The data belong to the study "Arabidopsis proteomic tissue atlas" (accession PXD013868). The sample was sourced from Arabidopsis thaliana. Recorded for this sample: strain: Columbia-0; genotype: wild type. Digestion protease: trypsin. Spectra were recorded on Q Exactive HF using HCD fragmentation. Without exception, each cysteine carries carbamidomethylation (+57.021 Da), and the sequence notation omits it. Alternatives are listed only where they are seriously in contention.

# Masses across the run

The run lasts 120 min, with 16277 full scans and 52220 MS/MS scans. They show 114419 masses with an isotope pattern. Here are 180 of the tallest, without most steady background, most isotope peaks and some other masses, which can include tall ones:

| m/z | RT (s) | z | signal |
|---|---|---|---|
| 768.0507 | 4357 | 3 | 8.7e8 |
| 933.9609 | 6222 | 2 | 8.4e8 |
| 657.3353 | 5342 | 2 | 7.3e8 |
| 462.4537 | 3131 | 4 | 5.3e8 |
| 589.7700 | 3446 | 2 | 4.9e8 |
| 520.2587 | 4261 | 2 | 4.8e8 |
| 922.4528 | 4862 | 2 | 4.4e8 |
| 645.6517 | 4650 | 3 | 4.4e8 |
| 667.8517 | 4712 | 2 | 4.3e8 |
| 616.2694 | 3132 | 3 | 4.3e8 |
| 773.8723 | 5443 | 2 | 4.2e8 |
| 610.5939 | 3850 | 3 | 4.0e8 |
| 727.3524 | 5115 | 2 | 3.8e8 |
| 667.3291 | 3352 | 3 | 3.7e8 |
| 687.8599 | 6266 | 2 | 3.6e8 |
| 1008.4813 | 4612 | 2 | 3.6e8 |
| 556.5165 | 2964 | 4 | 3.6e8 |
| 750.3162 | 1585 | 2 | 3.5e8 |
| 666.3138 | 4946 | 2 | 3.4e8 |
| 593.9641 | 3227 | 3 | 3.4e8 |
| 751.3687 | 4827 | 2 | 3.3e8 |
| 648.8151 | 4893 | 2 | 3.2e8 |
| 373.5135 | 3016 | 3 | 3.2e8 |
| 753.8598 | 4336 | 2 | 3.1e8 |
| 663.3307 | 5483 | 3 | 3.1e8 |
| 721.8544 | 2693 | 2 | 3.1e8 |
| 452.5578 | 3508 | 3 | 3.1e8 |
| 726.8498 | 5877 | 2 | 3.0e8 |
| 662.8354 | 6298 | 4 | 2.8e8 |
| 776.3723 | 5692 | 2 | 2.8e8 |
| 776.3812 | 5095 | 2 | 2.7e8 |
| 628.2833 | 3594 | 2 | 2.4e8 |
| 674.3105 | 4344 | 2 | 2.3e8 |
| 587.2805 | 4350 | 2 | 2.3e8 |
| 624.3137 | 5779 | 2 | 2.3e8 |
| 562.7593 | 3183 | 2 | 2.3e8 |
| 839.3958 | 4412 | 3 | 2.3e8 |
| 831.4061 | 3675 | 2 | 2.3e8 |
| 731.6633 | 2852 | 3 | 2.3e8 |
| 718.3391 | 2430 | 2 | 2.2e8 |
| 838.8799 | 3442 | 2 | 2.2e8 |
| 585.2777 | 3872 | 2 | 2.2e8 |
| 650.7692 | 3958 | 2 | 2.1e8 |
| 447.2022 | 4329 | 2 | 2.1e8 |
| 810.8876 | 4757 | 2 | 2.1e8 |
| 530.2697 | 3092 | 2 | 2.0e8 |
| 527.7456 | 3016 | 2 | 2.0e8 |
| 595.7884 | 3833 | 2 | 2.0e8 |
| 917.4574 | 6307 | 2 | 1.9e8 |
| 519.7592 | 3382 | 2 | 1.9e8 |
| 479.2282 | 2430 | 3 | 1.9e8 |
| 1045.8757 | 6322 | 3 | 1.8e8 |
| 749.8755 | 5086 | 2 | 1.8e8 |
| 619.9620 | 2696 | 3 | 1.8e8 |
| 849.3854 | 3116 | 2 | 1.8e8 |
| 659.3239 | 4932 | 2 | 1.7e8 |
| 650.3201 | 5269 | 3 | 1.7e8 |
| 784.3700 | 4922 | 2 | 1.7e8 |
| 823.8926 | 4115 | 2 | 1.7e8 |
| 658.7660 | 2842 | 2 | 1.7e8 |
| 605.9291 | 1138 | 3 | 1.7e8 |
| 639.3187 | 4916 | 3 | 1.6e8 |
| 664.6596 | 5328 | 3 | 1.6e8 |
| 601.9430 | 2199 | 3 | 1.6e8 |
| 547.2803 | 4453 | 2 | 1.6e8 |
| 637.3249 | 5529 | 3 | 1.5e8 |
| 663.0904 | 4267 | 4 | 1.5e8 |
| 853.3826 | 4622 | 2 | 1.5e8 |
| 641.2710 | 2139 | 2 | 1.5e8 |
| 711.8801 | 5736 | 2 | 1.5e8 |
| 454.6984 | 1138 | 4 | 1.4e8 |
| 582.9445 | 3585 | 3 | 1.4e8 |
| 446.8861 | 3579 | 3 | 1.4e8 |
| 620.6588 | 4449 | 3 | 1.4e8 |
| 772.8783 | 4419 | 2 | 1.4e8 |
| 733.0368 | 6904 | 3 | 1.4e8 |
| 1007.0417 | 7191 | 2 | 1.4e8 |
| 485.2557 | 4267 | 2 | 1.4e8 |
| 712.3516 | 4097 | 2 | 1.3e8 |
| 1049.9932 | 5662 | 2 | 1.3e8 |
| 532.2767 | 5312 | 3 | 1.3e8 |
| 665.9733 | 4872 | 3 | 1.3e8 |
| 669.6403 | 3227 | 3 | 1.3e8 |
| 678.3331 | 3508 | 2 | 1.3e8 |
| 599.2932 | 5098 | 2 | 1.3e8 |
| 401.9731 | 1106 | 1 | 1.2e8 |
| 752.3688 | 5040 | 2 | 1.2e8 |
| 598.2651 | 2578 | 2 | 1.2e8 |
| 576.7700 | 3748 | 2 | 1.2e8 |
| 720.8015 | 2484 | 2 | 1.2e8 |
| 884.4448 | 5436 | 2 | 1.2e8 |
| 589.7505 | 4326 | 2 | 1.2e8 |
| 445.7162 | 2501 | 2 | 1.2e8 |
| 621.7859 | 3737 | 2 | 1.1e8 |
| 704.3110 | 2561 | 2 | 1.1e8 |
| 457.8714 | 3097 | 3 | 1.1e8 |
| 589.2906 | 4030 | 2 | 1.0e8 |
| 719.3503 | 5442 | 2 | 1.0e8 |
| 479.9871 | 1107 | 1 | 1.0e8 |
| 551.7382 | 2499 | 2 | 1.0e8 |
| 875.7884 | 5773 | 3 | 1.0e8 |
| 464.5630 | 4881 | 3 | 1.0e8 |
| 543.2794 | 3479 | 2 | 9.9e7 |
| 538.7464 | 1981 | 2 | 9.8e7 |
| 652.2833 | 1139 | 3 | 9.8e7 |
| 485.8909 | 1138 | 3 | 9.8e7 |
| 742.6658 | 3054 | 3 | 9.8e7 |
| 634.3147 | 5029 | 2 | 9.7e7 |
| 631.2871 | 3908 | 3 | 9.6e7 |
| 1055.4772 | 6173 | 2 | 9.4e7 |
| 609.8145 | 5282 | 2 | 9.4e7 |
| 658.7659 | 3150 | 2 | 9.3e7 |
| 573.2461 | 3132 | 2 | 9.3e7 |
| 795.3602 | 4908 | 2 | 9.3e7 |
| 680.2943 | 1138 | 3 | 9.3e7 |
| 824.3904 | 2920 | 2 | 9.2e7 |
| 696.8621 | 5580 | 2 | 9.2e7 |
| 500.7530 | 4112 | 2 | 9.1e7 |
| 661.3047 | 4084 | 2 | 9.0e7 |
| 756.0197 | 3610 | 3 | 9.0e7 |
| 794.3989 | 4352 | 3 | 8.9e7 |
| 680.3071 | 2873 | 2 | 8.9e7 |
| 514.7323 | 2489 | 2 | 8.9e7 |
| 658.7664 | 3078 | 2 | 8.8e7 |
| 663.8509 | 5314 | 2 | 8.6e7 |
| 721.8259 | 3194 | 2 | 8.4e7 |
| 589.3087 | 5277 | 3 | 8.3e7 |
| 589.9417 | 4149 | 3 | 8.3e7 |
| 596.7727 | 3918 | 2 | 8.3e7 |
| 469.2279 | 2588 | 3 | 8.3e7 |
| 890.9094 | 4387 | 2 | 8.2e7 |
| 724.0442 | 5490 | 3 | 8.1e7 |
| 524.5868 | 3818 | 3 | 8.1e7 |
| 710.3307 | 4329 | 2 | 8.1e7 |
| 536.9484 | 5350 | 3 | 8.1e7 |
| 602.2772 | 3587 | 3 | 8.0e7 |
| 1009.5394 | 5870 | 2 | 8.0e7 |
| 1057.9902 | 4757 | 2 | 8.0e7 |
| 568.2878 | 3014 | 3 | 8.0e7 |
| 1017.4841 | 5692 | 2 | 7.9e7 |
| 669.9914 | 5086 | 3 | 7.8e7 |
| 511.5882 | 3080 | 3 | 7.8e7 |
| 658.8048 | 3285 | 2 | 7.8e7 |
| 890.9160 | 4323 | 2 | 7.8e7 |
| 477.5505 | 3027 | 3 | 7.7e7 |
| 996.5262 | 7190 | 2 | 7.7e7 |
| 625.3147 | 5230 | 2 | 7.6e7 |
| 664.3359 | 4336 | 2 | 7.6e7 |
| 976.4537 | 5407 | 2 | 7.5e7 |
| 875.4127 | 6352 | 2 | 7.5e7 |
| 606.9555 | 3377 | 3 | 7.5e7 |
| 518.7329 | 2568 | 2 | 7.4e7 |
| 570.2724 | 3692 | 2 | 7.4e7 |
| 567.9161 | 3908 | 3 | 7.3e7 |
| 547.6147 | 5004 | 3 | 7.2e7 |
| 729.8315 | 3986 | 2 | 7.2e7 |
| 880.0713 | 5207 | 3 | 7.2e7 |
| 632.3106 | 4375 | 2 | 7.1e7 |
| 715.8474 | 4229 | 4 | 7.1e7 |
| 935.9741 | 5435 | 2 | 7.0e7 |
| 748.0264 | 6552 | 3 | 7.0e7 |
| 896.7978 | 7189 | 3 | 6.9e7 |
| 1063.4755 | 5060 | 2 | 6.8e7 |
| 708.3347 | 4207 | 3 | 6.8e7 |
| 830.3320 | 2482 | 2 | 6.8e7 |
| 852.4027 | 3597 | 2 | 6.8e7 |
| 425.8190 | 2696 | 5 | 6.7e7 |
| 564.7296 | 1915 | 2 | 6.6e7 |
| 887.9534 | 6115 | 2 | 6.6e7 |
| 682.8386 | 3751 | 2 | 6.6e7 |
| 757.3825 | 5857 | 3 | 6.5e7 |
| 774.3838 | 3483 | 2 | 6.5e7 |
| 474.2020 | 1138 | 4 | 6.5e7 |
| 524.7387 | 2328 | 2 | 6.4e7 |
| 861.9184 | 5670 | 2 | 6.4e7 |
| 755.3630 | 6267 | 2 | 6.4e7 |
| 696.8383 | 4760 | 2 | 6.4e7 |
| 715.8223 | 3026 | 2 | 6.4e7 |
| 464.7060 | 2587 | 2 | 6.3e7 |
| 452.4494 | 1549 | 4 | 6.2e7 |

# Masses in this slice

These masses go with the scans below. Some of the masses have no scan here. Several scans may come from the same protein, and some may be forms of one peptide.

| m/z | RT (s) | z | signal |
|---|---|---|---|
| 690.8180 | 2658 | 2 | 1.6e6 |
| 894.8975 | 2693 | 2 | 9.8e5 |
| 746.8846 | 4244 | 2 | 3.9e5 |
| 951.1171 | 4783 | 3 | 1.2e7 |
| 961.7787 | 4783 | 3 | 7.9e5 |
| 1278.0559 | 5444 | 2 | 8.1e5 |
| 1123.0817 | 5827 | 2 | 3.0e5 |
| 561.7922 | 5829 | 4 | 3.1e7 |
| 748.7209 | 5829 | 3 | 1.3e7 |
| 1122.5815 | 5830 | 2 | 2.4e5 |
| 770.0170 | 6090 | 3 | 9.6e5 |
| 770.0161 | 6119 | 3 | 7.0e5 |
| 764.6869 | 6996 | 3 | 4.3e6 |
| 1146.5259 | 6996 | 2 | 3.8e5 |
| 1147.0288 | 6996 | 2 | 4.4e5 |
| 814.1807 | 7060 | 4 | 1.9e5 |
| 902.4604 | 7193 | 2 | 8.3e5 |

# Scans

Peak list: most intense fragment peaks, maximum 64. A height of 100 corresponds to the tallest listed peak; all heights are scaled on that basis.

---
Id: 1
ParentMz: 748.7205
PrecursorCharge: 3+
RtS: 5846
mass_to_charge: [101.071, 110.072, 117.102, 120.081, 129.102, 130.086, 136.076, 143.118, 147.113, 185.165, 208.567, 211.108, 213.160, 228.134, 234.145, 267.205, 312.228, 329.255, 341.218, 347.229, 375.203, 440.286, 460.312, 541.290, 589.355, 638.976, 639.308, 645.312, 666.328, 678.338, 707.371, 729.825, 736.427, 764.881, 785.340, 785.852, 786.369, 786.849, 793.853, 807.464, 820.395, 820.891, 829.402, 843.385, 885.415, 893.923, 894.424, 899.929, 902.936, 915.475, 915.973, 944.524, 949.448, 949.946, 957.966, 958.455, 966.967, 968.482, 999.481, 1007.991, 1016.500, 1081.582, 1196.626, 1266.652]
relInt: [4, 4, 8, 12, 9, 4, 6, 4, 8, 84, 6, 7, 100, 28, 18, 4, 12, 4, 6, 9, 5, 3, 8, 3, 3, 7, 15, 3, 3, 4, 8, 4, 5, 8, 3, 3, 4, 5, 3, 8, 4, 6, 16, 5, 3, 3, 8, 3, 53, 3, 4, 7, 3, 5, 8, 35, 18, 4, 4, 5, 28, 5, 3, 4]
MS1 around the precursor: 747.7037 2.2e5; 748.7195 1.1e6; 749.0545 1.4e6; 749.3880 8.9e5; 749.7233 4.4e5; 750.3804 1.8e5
Marked peaks: y1+ +K = 147.113 | y2+ +S = 234.145 | y3+ +L = 347.229 | y4+ +L = 460.312 | y5+ +E = 589.355 | y6+ +F = 736.427 | y7+ +A = 807.464 | y8+ +H = 944.524 | y9+ +H = 1081.582 | y9++ = 541.290 | y11+ +AN = 1266.652 | y12++ +F = 707.371 | y13++ +D = 764.881 | y14++ +E = 829.402 | y15++ +F = 902.936 | y16++ +Q = 966.967 | y17++ +V = 1016.500 | b2+ +VL = 213.160 | b3+ +V = 312.228 | b4+ +Q = 440.286 | y1-H2O+ = 129.102 | y1-NH3+ = 130.086 | y14-H2O++ = 820.395 | y14-NH3++ = 820.891 | y15-H2O++ = 893.923 | y15-NH3++ = 894.424 | y16-H2O++ = 957.966 | y16-NH3++ = 958.455 | y17-NH3++ = 1007.991 | a2+ = 185.165 | int(VQ) = 228.134 | int(LVQ) = 341.218 | int(VQF) = 375.203 | imm(Q) = 101.071 | imm(H) = 110.072 | imm(F) = 120.081
Assignment: VLVQFEDFANHHAFELLSK (confident, 99%)
Protein: NADP-dependent malic enzyme 3 (NADP-ME3, Q9XGZ0)

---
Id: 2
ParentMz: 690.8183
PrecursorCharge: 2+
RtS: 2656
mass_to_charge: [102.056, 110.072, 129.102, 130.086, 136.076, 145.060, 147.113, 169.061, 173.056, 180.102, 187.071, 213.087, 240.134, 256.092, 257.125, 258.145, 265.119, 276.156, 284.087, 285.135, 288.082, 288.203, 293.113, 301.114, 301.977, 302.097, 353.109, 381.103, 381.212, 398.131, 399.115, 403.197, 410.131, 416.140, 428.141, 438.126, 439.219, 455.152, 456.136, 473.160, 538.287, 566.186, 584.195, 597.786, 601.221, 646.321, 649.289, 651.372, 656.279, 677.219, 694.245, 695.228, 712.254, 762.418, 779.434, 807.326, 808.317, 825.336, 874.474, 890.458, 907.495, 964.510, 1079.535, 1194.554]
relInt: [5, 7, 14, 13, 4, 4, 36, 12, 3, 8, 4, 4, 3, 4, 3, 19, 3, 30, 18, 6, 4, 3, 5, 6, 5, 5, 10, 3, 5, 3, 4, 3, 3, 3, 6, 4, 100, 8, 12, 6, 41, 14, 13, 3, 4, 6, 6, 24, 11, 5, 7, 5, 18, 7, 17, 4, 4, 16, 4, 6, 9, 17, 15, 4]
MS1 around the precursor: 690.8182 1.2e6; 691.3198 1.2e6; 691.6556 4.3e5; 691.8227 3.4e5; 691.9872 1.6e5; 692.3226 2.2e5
Marked peaks: y1+ +K = 147.113 | y2+ +E = 276.156 | y3+ +Y = 439.219 | y4+ +V = 538.287 | y5+ +L = 651.372 | y6+ +Q = 779.434 | y7+ +Q = 907.495 | y8+ +G = 964.510 | y9+ +N(deam) = 1079.535 | y10+ +D = 1194.554 | y10++ = 597.786 | b2+ +EG = 187.071 | b3+ +D = 302.097 | y1-H2O+ = 129.102 | y1-NH3+ = 130.086 | y2-H2O+ = 258.145 | y6-H2O++ = 381.212 | y7-NH3+ = 890.458 | b2-H2O+ = 169.061 | b3-H2O+ = 284.087 | b4-H2O+ = 399.115 | b5-H2O+ = 456.136 | b6-H2O+ = 584.195 | b7-H2O+ = 712.254 | b8-H2O+ = 825.336 | a1+ = 102.056 | int(GD-CO) = 145.060 | int(GD) = 173.056 | int(QQ) = 257.125 | int(YE-CO) = 265.119 | int(GDN(deam)) = 288.082 | int(YE) = 293.113 | int(N(deam)GQ) = 301.114 | int(DN(deam)GQ) = 416.140 | imm(Y) = 136.076
Assignment: EGDN(deam)GQQLVYEK (confident, 98%)
Protein: Uridine kinase-like protein 4 (UKL4, O65583)

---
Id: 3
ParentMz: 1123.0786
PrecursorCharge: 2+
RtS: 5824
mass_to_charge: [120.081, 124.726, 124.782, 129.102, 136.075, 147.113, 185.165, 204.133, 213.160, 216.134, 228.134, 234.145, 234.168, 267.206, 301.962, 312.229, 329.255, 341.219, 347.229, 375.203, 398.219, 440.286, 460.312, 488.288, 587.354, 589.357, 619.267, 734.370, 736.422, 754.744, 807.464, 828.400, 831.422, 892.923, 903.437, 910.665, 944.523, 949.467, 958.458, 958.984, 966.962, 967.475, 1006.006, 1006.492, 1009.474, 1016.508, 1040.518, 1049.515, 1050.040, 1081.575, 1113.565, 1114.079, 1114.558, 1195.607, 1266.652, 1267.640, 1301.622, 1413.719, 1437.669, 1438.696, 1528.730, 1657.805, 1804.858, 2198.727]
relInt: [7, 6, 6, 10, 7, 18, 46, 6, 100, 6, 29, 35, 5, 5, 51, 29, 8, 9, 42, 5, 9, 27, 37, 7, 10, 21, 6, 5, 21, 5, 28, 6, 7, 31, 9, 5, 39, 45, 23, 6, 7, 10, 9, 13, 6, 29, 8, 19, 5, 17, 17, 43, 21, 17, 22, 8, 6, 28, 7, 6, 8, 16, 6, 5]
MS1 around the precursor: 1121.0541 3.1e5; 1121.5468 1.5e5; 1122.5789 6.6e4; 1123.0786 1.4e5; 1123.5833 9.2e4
Marked peaks: y1+ +K = 147.113 | y2+ +S = 234.145 | y3+ +L = 347.229 | y4+ +L = 460.312 | y5+ +E = 589.357 | y6+ +F = 736.422 | y7+ +A = 807.464 | y8+ +H = 944.523 | y9+ +H = 1081.575 | y10+ +N = 1195.607 | y11+ +A = 1266.652 | y12+ +F = 1413.719 | y13+ +D = 1528.730 | y14+ +E = 1657.805 | y15+ +F = 1804.858 | y16++ +Q = 966.962 | y17++ +V = 1016.508 | b2+ +VL = 213.160 | b3+ +V = 312.229 | b4+ +Q = 440.286 | b5+ +F = 587.354 | b7+ +ED = 831.422 | b9+ +FA = 1049.515 | b12+ +NHH = 1437.669 | b14++ +AF = 828.400 | b15++ +E = 892.923 | b16++ +L = 949.467 | b17++ +L = 1006.006 | y1-H2O+ = 129.102 | y2-H2O+ = 216.134 | y16-NH3++ = 958.458 | b18-H2O++ = 1040.518 | a2+ = 185.165 | parent-H2O++ = 1113.565 | int(VQ) = 228.134 | int(LVQ) = 341.219 | int(VQF) = 375.203 | int(LVQF) = 488.288 | imm(F) = 120.081
Assignment: VLVQFEDFANHHAFELLSK with an M+1 precursor (confident, 99%)
Protein: NADP-dependent malic enzyme 3 (NADP-ME3, Q9XGZ0)

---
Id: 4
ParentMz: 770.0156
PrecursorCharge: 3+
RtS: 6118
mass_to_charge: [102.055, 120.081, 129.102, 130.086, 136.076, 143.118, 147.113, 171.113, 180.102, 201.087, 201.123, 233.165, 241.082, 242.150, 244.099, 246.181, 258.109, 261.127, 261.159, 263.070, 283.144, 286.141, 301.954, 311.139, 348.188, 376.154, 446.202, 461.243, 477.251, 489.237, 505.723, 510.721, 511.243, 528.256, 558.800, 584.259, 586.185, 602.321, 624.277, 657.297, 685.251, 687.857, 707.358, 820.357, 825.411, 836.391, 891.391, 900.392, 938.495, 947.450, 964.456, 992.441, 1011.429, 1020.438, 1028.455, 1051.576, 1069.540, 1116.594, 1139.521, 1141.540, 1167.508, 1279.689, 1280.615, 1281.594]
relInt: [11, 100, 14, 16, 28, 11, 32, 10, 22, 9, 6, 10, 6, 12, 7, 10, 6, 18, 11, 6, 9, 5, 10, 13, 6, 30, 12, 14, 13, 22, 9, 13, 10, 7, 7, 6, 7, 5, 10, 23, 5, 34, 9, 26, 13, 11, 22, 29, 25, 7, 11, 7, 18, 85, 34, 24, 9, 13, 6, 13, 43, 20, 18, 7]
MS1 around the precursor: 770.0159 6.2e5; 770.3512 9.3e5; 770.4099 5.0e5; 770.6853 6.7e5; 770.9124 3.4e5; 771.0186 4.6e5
Marked peaks: y1+ +K = 147.113 | y2+ +V = 246.181 | y4+ +CA = 477.251 | y5+ +M(ox) = 624.277 | y7+ +EF = 900.392 | y8+ +Q = 1028.455 | y9+ +L = 1141.540 | b5+ = 528.256 | b6+ +E = 657.297 | b7+ +Y = 820.357 | b8+ +A = 891.391 | b8++ = 446.202 | b9+ +E = 1020.438 | b9++ = 510.721 | b10+ +F = 1167.508 | b10++ = 584.259 | y1-H2O+ = 129.102 | y1-NH3+ = 130.086 | y6-CH4SO+ = 707.358 | y8-CH4SO+ = 964.456 | y8-NH3+ = 1011.429 | y8-H2O++ = 505.723 | a9+ = 992.441 | int(AV-CO) = 143.118 | int(AV) = 171.113 | int(AE) = 201.087 | int(FL-CO) = 233.165 | int(LQ) = 242.150 | int(QE) = 258.109 | int(FL) = 261.159 | int(AEFL) = 461.243 | imm(E) = 102.055 | imm(F) = 120.081 | imm(Y) = 136.076
Assignment: RANGEEYAEFLQEFM(ox)CAVK (confident, 99%)
Protein: NADP-dependent malic enzyme 3 (NADP-ME3, Q9XGZ0)

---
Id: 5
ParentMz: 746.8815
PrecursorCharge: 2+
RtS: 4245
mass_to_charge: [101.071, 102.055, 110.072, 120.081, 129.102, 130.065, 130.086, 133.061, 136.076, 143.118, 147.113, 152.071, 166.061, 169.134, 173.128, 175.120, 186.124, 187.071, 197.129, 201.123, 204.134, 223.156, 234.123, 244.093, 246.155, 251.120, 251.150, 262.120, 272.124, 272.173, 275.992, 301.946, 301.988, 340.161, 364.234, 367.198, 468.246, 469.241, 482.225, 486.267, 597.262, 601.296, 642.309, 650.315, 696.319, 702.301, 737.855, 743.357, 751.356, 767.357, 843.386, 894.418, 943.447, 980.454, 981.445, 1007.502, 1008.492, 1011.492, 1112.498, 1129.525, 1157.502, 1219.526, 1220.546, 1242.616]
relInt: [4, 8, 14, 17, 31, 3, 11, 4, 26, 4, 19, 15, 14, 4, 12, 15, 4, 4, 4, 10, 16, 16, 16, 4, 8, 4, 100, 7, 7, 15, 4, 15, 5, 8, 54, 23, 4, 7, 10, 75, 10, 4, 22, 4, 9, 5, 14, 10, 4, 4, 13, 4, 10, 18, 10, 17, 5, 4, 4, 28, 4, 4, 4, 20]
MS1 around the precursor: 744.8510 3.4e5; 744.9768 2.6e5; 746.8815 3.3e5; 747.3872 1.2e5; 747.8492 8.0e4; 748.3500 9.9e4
Marked peaks: y1+ +K = 147.113 | y4+ +PNQ = 486.267 | y5+ +D = 601.296 | y8+ +NDL = 943.447 | y9+ +W = 1129.525 | y10+ +I = 1242.616 | b2+ +LH = 251.150 | b3+ +I = 364.234 | b8+ = 1007.502 | y1-H2O+ = 129.102 | y1-NH3+ = 130.086 | y4-NH3+ = 469.241 | y9-NH3+ = 1112.498 | a2+ = 223.156 | int(PNQ) = 340.161 | imm(Q) = 101.071 | imm(H) = 110.072
Assignment: LHIWNDLDPNQK (confident, 99%)
Protein: S-protein homolog (At1g28305, A0A5S9W8J6)
Likely interfering peptide: EGLNVHFVDDYGK/2 at m/z 746.86, with b2+ = 187.071 | y2+ = 204.134 | y3+ = 367.198 | y4+ = 482.225 | y6+ = 696.319 | y7+ = 843.386 | y8+ = 980.454 | b9+ = 1011.492

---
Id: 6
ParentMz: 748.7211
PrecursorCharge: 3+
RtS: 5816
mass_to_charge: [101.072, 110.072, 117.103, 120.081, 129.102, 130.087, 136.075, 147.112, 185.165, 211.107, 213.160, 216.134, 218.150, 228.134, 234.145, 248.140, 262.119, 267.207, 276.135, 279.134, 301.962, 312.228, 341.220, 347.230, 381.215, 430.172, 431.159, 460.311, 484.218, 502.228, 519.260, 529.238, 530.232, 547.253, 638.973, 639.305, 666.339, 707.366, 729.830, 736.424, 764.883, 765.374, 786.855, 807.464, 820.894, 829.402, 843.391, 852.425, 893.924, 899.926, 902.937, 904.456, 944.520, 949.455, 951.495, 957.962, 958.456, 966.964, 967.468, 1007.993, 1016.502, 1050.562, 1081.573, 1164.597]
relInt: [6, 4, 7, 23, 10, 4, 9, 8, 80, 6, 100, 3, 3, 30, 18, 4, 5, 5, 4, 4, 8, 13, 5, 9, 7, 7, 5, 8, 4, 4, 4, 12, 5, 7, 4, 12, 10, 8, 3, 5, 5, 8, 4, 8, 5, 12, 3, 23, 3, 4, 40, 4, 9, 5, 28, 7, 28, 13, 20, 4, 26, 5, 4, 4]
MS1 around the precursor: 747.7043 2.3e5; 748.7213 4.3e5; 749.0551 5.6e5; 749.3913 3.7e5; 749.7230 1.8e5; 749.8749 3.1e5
The same precursor as scan 1. Recurring here: scan 1's y8+, y9+, y12++, y13++, y14++, y15++, y16++ and y17++.
Marked peaks: y1+ +K = 147.112 | y2+ +S = 234.145 | y3+ +L = 347.230 | y4+ +L = 460.311 | y6+ +FE = 736.424 | y7+ +A = 807.464 | y8+ +H = 944.520 | y9+ +H = 1081.573 | y12++ +FAN = 707.366 | y13++ +D = 764.883 | y14++ +E = 829.402 | y15++ +F = 902.937 | y16++ +Q = 966.964 | y17++ +V = 1016.502 | b2+ +VL = 213.160 | b3+ +V = 312.228 | b16++ = 949.455 | y1-H2O+ = 129.102 | y1-NH3+ = 130.087 | y2-H2O+ = 216.134 | y14-NH3++ = 820.894 | y15-H2O++ = 893.924 | y16-H2O++ = 957.962 | y16-NH3++ = 958.456 | y17-NH3++ = 1007.993 | a2+ = 185.165 | int(VQ) = 228.134 | int(QF-CO) = 248.140 | int(QF) = 276.135 | int(LVQ) = 341.220 | imm(Q) = 101.072 | imm(H) = 110.072 | imm(F) = 120.081 | y16++ iso1 = 967.468
Assignment: VLVQFEDFANHHAFELLSK (confident, 99%)
Protein: NADP-dependent malic enzyme 3 (NADP-ME3, Q9XGZ0)
Likely interfering peptide: EGFNVVWADVYAK/2 at m/z 749.38, with y2+ = 218.150 | y3+ = 381.215 | b5+ = 547.253 | y7+ = 852.425 | y8+ = 951.495 | y9+ = 1050.562

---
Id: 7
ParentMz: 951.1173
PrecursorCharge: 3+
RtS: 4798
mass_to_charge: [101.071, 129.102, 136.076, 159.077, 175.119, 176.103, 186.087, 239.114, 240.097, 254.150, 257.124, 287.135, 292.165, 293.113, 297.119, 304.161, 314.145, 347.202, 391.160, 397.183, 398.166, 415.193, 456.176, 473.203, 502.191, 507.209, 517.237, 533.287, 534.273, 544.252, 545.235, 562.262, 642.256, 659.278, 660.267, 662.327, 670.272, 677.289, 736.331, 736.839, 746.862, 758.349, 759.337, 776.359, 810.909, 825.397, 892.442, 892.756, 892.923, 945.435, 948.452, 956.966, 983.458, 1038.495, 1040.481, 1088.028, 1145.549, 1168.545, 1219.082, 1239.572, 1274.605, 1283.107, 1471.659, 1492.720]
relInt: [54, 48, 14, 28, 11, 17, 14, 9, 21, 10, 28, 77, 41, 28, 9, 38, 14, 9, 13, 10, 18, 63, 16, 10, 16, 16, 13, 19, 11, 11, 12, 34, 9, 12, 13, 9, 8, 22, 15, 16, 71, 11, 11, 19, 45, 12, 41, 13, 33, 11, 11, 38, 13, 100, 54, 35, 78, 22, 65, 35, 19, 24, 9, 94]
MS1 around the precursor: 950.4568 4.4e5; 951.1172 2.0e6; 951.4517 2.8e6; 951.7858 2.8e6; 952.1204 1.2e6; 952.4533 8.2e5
Marked peaks: y1+ +R = 175.119 | y3+ +TA = 347.202 | y4+ +W = 533.287 | y5+ +E = 662.327 | y6+ +Y = 825.397 | y8+ +GT = 983.458 | y9+ +G = 1040.481 | y10+ +Q = 1168.545 | y11+ +A = 1239.572 | y14+ +PGV = 1492.720 | y14++ = 746.862 | y15++ +K = 810.909 | y16++ +Y = 892.442 | y17++ +E = 956.966 | y18++ +Y = 1038.495 | y19++ +V = 1088.028 | y20++ +D = 1145.549 | y21++ +F = 1219.082 | y22++ +Q = 1283.107 | b2+ +TG = 159.077 | b3+ +Q = 287.135 | b4+ +Q = 415.193 | b5+ +F = 562.262 | b6+ +D = 677.289 | b7+ +V = 776.359 | y17-NH3++ = 948.452 | y22-NH3++ = 1274.605 | b4-H2O+ = 397.183 | b4-NH3+ = 398.166 | b5-H2O+ = 544.252 | b5-NH3+ = 545.235 | b6-H2O+ = 659.278 | b6-NH3+ = 660.267 | b7-H2O+ = 758.349 | b7-NH3+ = 759.337 | parent-NH3+++ = 945.435 | int(GQ) = 186.087 | int(PGV) = 254.150 | int(QQ) = 257.124 | int(YK) = 292.165 | int(YE) = 293.113 | int(GQQ) = 314.145 | int(QFD) = 391.160 | int(YEY) = 456.176 | int(DVYE) = 507.209 | imm(Q) = 101.071 | imm(Y) = 136.076
Assignment: TGQQFDVYEYKPGVAQGGTYEWTAR (confident, 99%)
Protein: S-protein homolog (At1g28305, A0A5S9W8J6)

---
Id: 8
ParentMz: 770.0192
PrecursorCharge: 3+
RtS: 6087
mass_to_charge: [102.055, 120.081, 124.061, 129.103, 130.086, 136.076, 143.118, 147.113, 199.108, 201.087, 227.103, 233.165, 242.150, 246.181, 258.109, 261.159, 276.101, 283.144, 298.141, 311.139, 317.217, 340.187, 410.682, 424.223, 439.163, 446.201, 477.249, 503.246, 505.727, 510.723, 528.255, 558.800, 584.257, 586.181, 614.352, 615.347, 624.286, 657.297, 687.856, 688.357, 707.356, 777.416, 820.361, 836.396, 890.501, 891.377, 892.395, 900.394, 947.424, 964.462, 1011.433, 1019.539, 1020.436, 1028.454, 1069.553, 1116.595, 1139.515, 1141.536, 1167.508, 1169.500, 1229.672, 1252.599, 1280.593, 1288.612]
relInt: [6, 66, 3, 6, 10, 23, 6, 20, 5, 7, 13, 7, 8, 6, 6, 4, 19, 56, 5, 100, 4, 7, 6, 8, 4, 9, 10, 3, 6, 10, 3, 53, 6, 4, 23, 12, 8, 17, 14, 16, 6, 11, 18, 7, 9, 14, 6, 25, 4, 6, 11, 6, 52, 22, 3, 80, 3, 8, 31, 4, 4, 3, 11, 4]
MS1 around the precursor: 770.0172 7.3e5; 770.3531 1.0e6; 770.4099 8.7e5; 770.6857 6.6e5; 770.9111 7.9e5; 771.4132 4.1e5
Same precursor as scan 4. The peaks in common include scan 4's b10++, y1+, y2+, y4+, y5+, y7+, y8+ and y9+.
Marked peaks: y1+ +K = 147.113 | y2+ +V = 246.181 | y3+ +A = 317.217 | y4+ +C = 477.249 | y5+ +M(ox) = 624.286 | y7+ +EF = 900.394 | y8+ +Q = 1028.454 | y9+ +L = 1141.536 | y10+ +F = 1288.612 | b5+ = 528.255 | b6+ +E = 657.297 | b7+ +Y = 820.361 | b7++ = 410.682 | b8++ +A = 446.201 | b9+ +E = 1020.436 | b9++ = 510.723 | b10+ +F = 1167.508 | b10++ = 584.257 | b11+ +L = 1280.593 | y1-H2O+ = 129.103 | y1-NH3+ = 130.086 | y6-CH4SO+ = 707.356 | y7-CH4SO+ = 836.396 | y8-CH4SO+ = 964.462 | y8-NH3+ = 1011.433 | y8-H2O++ = 505.727 | a10+ = 1139.515 | a11+ = 1252.599 | int(AE) = 201.087 | int(FL-CO) = 233.165 | int(LQ) = 242.150 | int(QE) = 258.109 | int(FL) = 261.159 | imm(E) = 102.055 | imm(F) = 120.081 | imm(Y) = 136.076
Assignment: RANGEEYAEFLQEFM(ox)CAVK (confident, 99%)
Protein: NADP-dependent malic enzyme 3 (NADP-ME3, Q9XGZ0)

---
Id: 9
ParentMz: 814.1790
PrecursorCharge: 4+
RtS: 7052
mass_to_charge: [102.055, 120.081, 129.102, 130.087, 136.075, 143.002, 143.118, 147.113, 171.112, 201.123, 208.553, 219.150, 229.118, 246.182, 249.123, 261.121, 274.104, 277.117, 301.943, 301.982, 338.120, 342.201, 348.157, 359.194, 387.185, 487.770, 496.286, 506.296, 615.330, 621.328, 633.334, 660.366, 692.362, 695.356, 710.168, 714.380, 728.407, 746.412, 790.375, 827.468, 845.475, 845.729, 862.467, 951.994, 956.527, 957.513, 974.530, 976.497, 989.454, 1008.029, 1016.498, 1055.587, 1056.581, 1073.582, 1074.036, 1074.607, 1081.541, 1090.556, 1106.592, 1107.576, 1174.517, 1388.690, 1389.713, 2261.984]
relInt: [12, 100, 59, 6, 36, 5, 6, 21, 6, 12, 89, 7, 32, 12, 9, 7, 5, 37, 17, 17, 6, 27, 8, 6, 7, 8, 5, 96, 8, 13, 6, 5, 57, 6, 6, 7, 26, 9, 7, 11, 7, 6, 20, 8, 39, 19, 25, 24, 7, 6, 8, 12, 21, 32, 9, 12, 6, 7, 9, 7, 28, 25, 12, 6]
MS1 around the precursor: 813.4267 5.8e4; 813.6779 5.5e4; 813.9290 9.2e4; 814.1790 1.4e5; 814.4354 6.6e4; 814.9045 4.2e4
Marked peaks: y1+ +K = 147.113 | y2+ +V = 246.182 | y4+ +PY = 506.296 | y5+ +D = 621.328 | y6+ +A = 692.362 | y8+ +GL = 862.467 | y9+ +N = 976.497 | y13+ = 1388.690 | y18++ = 951.994 | y19++ +E = 1016.498 | b6+ = 633.334 | b7+ +L = 746.412 | b8+ +V = 845.475 | b9+ +E = 974.530 | b9++ = 487.770 | b10+ +V = 1073.582 | y1-H2O+ = 129.102 | y1-NH3+ = 130.087 | y20-NH3++ = 1081.541 | b6-H2O+ = 615.330 | b7-H2O+ = 728.407 | b8-H2O+ = 827.468 | b9-H2O+ = 956.527 | b10-H2O+ = 1055.587 | a1+ = 102.055 | int(VA-CO) = 143.118 | int(VA) = 171.112 | int(VE-CO) = 201.123 | int(VE) = 229.118 | int(FE-CO) = 249.123 | int(PY) = 261.121 | int(ASD) = 274.104 | int(FE) = 277.117 | int(LVE) = 342.201 | int(FEA) = 348.157 | int(ASDL) = 387.185 | imm(F) = 120.081 | imm(Y) = 136.075
Assignment: EPVAHVLVEVFEASDLKPSDLNGLADPYVK with an M+2 precursor (confident, 98%)
Protein: C2 domain-containing protein At1g53590 (NTMC2T6.1, Q93XX4)

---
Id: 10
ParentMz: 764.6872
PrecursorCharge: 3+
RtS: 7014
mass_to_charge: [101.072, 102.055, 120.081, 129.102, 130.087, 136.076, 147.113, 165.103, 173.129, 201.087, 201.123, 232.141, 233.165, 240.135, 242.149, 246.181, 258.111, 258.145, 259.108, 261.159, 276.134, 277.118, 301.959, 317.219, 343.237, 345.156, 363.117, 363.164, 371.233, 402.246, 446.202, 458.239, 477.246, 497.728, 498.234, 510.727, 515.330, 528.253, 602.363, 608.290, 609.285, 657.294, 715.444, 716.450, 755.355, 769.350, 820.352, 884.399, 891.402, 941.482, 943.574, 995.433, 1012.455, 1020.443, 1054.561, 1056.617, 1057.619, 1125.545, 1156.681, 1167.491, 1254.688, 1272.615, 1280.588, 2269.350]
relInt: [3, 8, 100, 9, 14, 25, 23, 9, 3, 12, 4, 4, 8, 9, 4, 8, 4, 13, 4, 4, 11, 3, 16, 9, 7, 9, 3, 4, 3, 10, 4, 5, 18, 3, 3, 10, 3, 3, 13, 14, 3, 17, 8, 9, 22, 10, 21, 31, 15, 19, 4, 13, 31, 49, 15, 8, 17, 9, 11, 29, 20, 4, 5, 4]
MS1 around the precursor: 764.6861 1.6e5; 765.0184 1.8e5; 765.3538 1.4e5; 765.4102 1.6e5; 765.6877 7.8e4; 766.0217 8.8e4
Relative to scan 4, this peptide measures about 15.99 Da lighter. The peaks in common include that scan's b8+, b8++, b9+, b9++, b10+, y1+, y2+ and y4+. Moved by the same mass: that scan's y5+ to 608.290, y7+ to 884.399, y8+ to 1012.455, y9+ to 1125.545.
Marked peaks: y1+ +K = 147.113 | y2+ +V = 246.181 | y3+ +A = 317.219 | y4+ +C = 477.246 | y5+ +M = 608.290 | y6+ +F = 755.355 | y7+ +E = 884.399 | y8+ +Q = 1012.455 | y9+ +L = 1125.545 | y10+ +F = 1272.615 | b5+ = 528.253 | b6+ +E = 657.294 | b7+ +Y = 820.352 | b8+ +A = 891.402 | b8++ = 446.202 | b9+ +E = 1020.443 | b9++ = 510.727 | b10+ +F = 1167.491 | b11+ +L = 1280.588 | b13++ +QE = 769.350 | y1-H2O+ = 129.102 | y1-NH3+ = 130.087 | y8-NH3+ = 995.433 | y8-H2O++ = 497.728 | int(AE) = 201.087 | int(FL-CO) = 233.165 | int(LQ) = 242.149 | int(EF-H2O) = 259.108 | int(FL) = 261.159 | int(EF) = 277.118 | int(MCA) = 363.117 | imm(Q) = 101.072 | imm(E) = 102.055 | imm(F) = 120.081 | imm(Y) = 136.076 | y8-H2O++ iso1 = 498.234
Assignment: RANGEEYAEFLQEFMCAVK (confident, 99%)
Protein: NADP-dependent malic enzyme 3 (NADP-ME3, Q9XGZ0)

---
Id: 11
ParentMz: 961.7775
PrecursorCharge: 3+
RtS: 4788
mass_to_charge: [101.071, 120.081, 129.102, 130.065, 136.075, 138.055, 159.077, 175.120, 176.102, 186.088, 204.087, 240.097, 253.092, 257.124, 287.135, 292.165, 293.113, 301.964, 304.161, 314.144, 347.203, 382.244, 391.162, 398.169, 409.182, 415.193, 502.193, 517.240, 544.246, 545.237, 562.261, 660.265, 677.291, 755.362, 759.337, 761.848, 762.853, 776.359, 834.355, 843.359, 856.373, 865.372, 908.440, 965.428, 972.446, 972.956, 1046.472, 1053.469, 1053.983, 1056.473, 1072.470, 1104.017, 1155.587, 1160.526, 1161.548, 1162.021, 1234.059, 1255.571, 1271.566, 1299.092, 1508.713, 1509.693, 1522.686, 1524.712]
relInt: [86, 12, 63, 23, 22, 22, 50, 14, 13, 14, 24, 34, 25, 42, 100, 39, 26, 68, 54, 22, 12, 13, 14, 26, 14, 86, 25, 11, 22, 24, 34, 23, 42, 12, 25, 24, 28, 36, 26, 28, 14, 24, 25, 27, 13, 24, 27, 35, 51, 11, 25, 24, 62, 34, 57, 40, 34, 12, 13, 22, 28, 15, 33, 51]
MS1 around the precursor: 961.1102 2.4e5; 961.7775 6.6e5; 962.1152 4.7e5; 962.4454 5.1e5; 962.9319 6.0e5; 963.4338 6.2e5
Relative to scan 7, this peptide measures about 31.98 Da heavier. Recurring here: that scan's b2+, b3+, b4+, b5+, b6+, b7+, y1+ and y3+. Shifted by that mass, divided by the ion's charge: scan 7's y9+ to 1072.470, y11+ to 1271.566, y14+ to 1524.712, y14++ to 762.853, y16++ to 908.440.
Marked peaks: y1+ +R = 175.120 | y3+ +TA = 347.203 | y9+ = 1072.470 | y11+ +AQ = 1271.566 | y14+ +PGV = 1524.712 | y14++ = 762.853 | y16++ +YK = 908.440 | y17++ +E = 972.956 | y19++ +VY = 1104.017 | y20++ +D = 1161.548 | y22++ +QF = 1299.092 | b2+ +TG = 159.077 | b3+ +Q = 287.135 | b4+ +Q = 415.193 | b5+ +F = 562.261 | b6+ +D = 677.291 | b7+ +V = 776.359 | b4-NH3+ = 398.169 | b5-H2O+ = 544.246 | b5-NH3+ = 545.237 | b6-NH3+ = 660.265 | b7-NH3+ = 759.337 | int(GQ) = 186.088 | int(QQ) = 257.124 | int(YK) = 292.165 | int(YE) = 293.113 | int(GQQ) = 314.144 | int(KPGV) = 382.244 | int(QFD) = 391.162 | imm(Q) = 101.071 | imm(F) = 120.081 | imm(Y) = 136.075
Assignment: TGQQFDVYEYKPGVAQGGTYEW(diox)TAR (leaning, 80%)
Protein: S-protein homolog (At1g28305, A0A5S9W8J6), if the peptide is right

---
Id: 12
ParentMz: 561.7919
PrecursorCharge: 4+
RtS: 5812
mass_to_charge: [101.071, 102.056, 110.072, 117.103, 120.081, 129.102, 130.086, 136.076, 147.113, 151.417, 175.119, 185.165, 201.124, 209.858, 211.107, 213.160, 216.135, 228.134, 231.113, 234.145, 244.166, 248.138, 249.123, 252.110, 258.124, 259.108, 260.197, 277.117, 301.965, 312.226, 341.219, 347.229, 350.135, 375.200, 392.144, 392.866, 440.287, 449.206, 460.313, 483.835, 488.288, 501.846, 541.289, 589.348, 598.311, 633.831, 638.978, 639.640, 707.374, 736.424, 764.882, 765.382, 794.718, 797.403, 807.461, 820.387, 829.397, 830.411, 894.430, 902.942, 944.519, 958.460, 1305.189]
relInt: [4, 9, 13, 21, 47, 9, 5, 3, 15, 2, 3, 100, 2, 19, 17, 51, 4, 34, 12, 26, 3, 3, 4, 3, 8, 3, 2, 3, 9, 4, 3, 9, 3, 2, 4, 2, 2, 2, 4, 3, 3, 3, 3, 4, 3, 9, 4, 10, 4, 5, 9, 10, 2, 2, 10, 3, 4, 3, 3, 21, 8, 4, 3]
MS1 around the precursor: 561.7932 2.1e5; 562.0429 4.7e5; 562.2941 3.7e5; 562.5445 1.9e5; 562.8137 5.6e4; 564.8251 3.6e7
Same neutral mass as scan 1, at another charge. Shared peaks include that scan's y6+, y7+, y8+, y9++, y12++, y13++, y14++ and y15++.
Marked peaks: y1+ +K = 147.113 | y2+ +S = 234.145 | y3+ +L = 347.229 | y4+ +L = 460.313 | y5+ +E = 589.348 | y6+ +F = 736.424 | y7+ +A = 807.461 | y8+ +H = 944.519 | y9++ +H = 541.289 | y10++ +N = 598.311 | y11++ +A = 633.831 | y12++ +F = 707.374 | y13++ +D = 764.882 | y14++ +E = 829.397 | y15++ +F = 902.942 | b2+ +VL = 213.160 | b3+ +V = 312.226 | b4+ +Q = 440.287 | y1-H2O+ = 129.102 | y1-NH3+ = 130.086 | y2-H2O+ = 216.135 | y15-NH3++ = 894.430 | y16-NH3++ = 958.460 | a2+ = 185.165 | int(LS) = 201.124 | int(VQ) = 228.134 | int(FE-CO) = 249.123 | int(NH) = 252.110 | int(FE-H2O) = 259.108 | int(FE) = 277.117 | int(LVQ) = 341.219 | int(VQF) = 375.200 | int(FED) = 392.144 | int(LVQF) = 488.288 | imm(Q) = 101.071 | imm(E) = 102.056 | imm(H) = 110.072 | imm(F) = 120.081 | y13++ iso1 = 765.382
Assignment: VLVQFEDFANHHAFELLSK (confident, 99%)
Protein: NADP-dependent malic enzyme 3 (NADP-ME3, Q9XGZ0)

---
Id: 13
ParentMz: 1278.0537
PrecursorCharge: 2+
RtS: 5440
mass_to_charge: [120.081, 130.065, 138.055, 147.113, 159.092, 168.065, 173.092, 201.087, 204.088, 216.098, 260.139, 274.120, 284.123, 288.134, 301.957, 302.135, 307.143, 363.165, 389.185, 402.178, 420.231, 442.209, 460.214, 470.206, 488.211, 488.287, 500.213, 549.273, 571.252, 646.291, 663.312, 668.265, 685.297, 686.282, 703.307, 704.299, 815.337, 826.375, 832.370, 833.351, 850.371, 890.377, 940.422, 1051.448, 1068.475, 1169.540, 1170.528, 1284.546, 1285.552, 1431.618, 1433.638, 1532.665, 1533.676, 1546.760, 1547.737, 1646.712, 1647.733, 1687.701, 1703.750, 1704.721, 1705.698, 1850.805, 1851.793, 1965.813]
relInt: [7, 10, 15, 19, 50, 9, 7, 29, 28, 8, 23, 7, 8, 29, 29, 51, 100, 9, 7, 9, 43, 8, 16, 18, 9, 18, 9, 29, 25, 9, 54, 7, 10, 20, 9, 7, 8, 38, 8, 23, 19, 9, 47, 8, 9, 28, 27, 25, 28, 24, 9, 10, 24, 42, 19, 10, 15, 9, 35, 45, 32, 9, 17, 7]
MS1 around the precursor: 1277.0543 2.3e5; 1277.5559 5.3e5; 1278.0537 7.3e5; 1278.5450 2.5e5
Marked peaks: y1+ +K = 147.113 | y2+ +C = 307.143 | y3+ +L = 420.231 | y4+ +E = 549.273 | y5+ +N = 663.312 | y6+ +Y = 826.375 | y7+ +N = 940.422 | y8+ +Q = 1068.475 | y9+ +T = 1169.540 | y10+ +D = 1284.546 | y11+ +F = 1431.618 | y12+ +T = 1532.665 | y13+ +N = 1646.712 | y14+ +G = 1703.750 | y15+ +F = 1850.805 | b2+ +AE = 201.087 | b3+ +T = 302.135 | b4+ +W = 488.211 | b6+ +TN = 703.307 | b7+ +F = 850.371 | y5-NH3+ = 646.291 | y8-NH3+ = 1051.448 | y13-NH3++ = 815.337 | b3-H2O+ = 284.123 | b4-H2O+ = 470.206 | b5-H2O+ = 571.252 | b6-H2O+ = 685.297 | b6-NH3+ = 686.282 | b7-H2O+ = 832.370 | b7-NH3+ = 833.351 | b8-NH3+ = 890.377 | a2+ = 173.092 | int(TN) = 216.098 | int(TW-CO) = 260.139 | int(LC) = 274.120 | int(TW) = 288.134 | int(TNF) = 363.165 | int(TWT) = 389.185 | int(WTN) = 402.178 | imm(F) = 120.081 | imm(W) = 159.092 | y10+ iso1 = 1285.552 | y12+ iso1 = 1533.676 | y15+ iso1 = 1851.793
Assignment: AETWTNFGNTFDTQNYNELCK with an M+2 precursor (leaning, 75%); else AETWTNFGN(deam)TFDTQNYNELCK with an M+1 precursor (doubtful, 20%)
The 1 Da shift has two readings: isotope or deamidation.
Protein: Replication protein A 14 kDa subunit A (RPA3A, Q9LXK1)

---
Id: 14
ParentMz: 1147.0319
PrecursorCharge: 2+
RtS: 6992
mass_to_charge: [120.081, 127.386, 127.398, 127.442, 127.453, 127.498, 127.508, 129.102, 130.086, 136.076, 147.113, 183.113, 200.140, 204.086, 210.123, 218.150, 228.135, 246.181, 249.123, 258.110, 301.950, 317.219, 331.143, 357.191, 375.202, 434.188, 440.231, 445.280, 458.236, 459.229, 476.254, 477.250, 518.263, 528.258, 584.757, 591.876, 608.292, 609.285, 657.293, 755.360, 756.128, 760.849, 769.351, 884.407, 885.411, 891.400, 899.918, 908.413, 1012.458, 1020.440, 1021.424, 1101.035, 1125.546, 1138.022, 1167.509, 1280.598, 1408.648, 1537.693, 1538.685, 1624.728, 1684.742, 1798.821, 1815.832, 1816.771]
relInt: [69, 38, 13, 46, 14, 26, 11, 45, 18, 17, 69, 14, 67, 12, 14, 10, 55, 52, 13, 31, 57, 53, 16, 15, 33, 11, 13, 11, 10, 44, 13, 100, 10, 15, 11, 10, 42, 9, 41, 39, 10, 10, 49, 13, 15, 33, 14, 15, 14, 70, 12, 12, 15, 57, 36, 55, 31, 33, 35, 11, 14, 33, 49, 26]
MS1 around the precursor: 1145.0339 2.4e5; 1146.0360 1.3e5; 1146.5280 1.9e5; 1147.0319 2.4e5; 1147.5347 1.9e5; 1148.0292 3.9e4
Marked peaks: y1+ +K = 147.113 | y2+ +V = 246.181 | y3+ +A = 317.219 | y4+ +C = 477.250 | y5+ +M = 608.292 | y6+ +F = 755.360 | y7+ +E = 884.407 | y8+ +Q = 1012.458 | y9+ +L = 1125.546 | b5+ = 528.258 | b6+ +E = 657.293 | b8+ +YA = 891.400 | b9+ +E = 1020.440 | b10+ +F = 1167.509 | b11+ +L = 1280.598 | b12+ +Q = 1408.648 | b13+ +E = 1537.693 | b13++ = 769.351 | b15++ +FM = 908.413 | y1-H2O+ = 129.102 | y1-NH3+ = 130.086 | parent-NH3++ = 1138.022 | int(QE) = 258.110 | int(CAV) = 331.143 | int(EFLQ) = 518.263 | imm(F) = 120.081 | imm(Y) = 136.076 | y7+ iso1 = 885.411 | b13+ iso1 = 1538.685
Assignment: RANGEEYAEFLQEFMCAVK with an M+1 precursor (confident, 99%)
Protein: NADP-dependent malic enzyme 3 (NADP-ME3, Q9XGZ0)

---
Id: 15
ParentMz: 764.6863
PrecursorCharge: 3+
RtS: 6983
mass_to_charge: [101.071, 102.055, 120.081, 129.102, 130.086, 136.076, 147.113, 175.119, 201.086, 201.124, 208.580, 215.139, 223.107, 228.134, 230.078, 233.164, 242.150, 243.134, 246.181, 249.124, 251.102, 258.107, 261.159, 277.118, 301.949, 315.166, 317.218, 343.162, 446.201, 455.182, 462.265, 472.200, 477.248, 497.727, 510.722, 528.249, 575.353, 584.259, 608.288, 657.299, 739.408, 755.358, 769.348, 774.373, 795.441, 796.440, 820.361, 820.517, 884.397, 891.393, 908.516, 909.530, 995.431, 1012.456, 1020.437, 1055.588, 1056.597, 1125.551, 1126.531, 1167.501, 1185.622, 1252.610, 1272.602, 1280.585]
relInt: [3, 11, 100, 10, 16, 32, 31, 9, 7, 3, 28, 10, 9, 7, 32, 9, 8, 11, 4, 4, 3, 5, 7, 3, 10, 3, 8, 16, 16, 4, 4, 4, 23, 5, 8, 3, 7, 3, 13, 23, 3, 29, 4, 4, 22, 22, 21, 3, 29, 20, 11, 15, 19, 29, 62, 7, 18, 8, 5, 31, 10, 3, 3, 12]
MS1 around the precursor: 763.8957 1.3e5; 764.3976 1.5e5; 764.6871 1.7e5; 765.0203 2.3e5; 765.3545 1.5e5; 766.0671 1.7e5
The same precursor as scan 10. Recurring here: that scan's y3+, y4+, y5+, y6+, y7+, y8+, y9+ and y10+.
Marked peaks: y1+ +K = 147.113 | y2+ +V = 246.181 | y3+ +A = 317.218 | y4+ +C = 477.248 | y5+ +M = 608.288 | y6+ +F = 755.358 | y7+ +E = 884.397 | y8+ +Q = 1012.456 | y9+ +L = 1125.551 | y10+ +F = 1272.602 | b5+ = 528.249 | b6+ +E = 657.299 | b7+ +Y = 820.361 | b8+ +A = 891.393 | b8++ = 446.201 | b9+ +E = 1020.437 | b9++ = 510.722 | b10+ +F = 1167.501 | b10++ = 584.259 | b11+ +L = 1280.585 | b13++ +QE = 769.348 | y1-H2O+ = 129.102 | y1-NH3+ = 130.086 | y8-NH3+ = 995.431 | y8-H2O++ = 497.727 | int(AE) = 201.086 | int(FL-CO) = 233.164 | int(LQ) = 242.150 | int(EF-CO) = 249.124 | int(QE) = 258.107 | int(FL) = 261.159 | int(EF) = 277.118 | imm(Q) = 101.071 | imm(E) = 102.055 | imm(F) = 120.081 | imm(Y) = 136.076
Assignment: RANGEEYAEFLQEFMCAVK (confident, 99%)
Protein: NADP-dependent malic enzyme 3 (NADP-ME3, Q9XGZ0)

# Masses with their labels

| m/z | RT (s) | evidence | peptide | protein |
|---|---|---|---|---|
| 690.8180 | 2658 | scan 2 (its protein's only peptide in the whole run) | EGDN(deam)GQQLVYEK | UKL4 (rests on one peptide) |
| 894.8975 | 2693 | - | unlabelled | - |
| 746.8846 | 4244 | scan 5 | LHIWNDLDPNQK | S-protein homolog (A0A5S9W8J6) |
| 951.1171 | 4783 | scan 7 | TGQQFDVYEYKPGVAQGGTYEWTAR | S-protein homolog (A0A5S9W8J6) |
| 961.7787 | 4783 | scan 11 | TGQQFDVYEYKPGVAQGGTYEW(diox)TAR (uncertain) | S-protein homolog (A0A5S9W8J6), if the peptide is right |
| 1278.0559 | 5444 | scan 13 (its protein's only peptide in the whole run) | AETWTNFGNTFDTQNYNELCK with an M+2 precursor (uncertain) | RPA3A (rests on one peptide) |
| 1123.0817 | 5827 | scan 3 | VLVQFEDFANHHAFELLSK with an M+1 precursor | NADP-ME3 |
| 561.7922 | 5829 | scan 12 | VLVQFEDFANHHAFELLSK | NADP-ME3 |
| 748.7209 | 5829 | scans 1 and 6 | VLVQFEDFANHHAFELLSK | NADP-ME3 |
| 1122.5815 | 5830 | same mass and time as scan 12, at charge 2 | VLVQFEDFANHHAFELLSK | NADP-ME3 |
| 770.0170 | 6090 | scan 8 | RANGEEYAEFLQEFM(ox)CAVK | NADP-ME3 |
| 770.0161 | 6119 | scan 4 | RANGEEYAEFLQEFM(ox)CAVK | NADP-ME3 |
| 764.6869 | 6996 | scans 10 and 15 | RANGEEYAEFLQEFMCAVK | NADP-ME3 |
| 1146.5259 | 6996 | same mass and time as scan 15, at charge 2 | RANGEEYAEFLQEFMCAVK | NADP-ME3 |
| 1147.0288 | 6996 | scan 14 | RANGEEYAEFLQEFMCAVK with an M+1 precursor | NADP-ME3 |
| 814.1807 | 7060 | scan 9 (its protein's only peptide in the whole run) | EPVAHVLVEVFEASDLKPSDLNGLADPYVK with an M+2 precursor | NTMC2T6.1 (rests on one peptide) |
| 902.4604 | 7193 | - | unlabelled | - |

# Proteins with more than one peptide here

- Scans 1, 3, 4, 6, 8, 10, 12, 14 and 15: 2 peptides of NADP-dependent malic enzyme 3 (NADP-ME3, Q9XGZ0). These scans cover residues 249-267 and 274-292 of its 588 residues.
- Scans 5 and 7: 2 peptides of S-protein homolog (At1g28305, A0A5S9W8J6). These scans cover residues 26-37 and 89-113 of its 137 residues. Scan 11 may belong here too.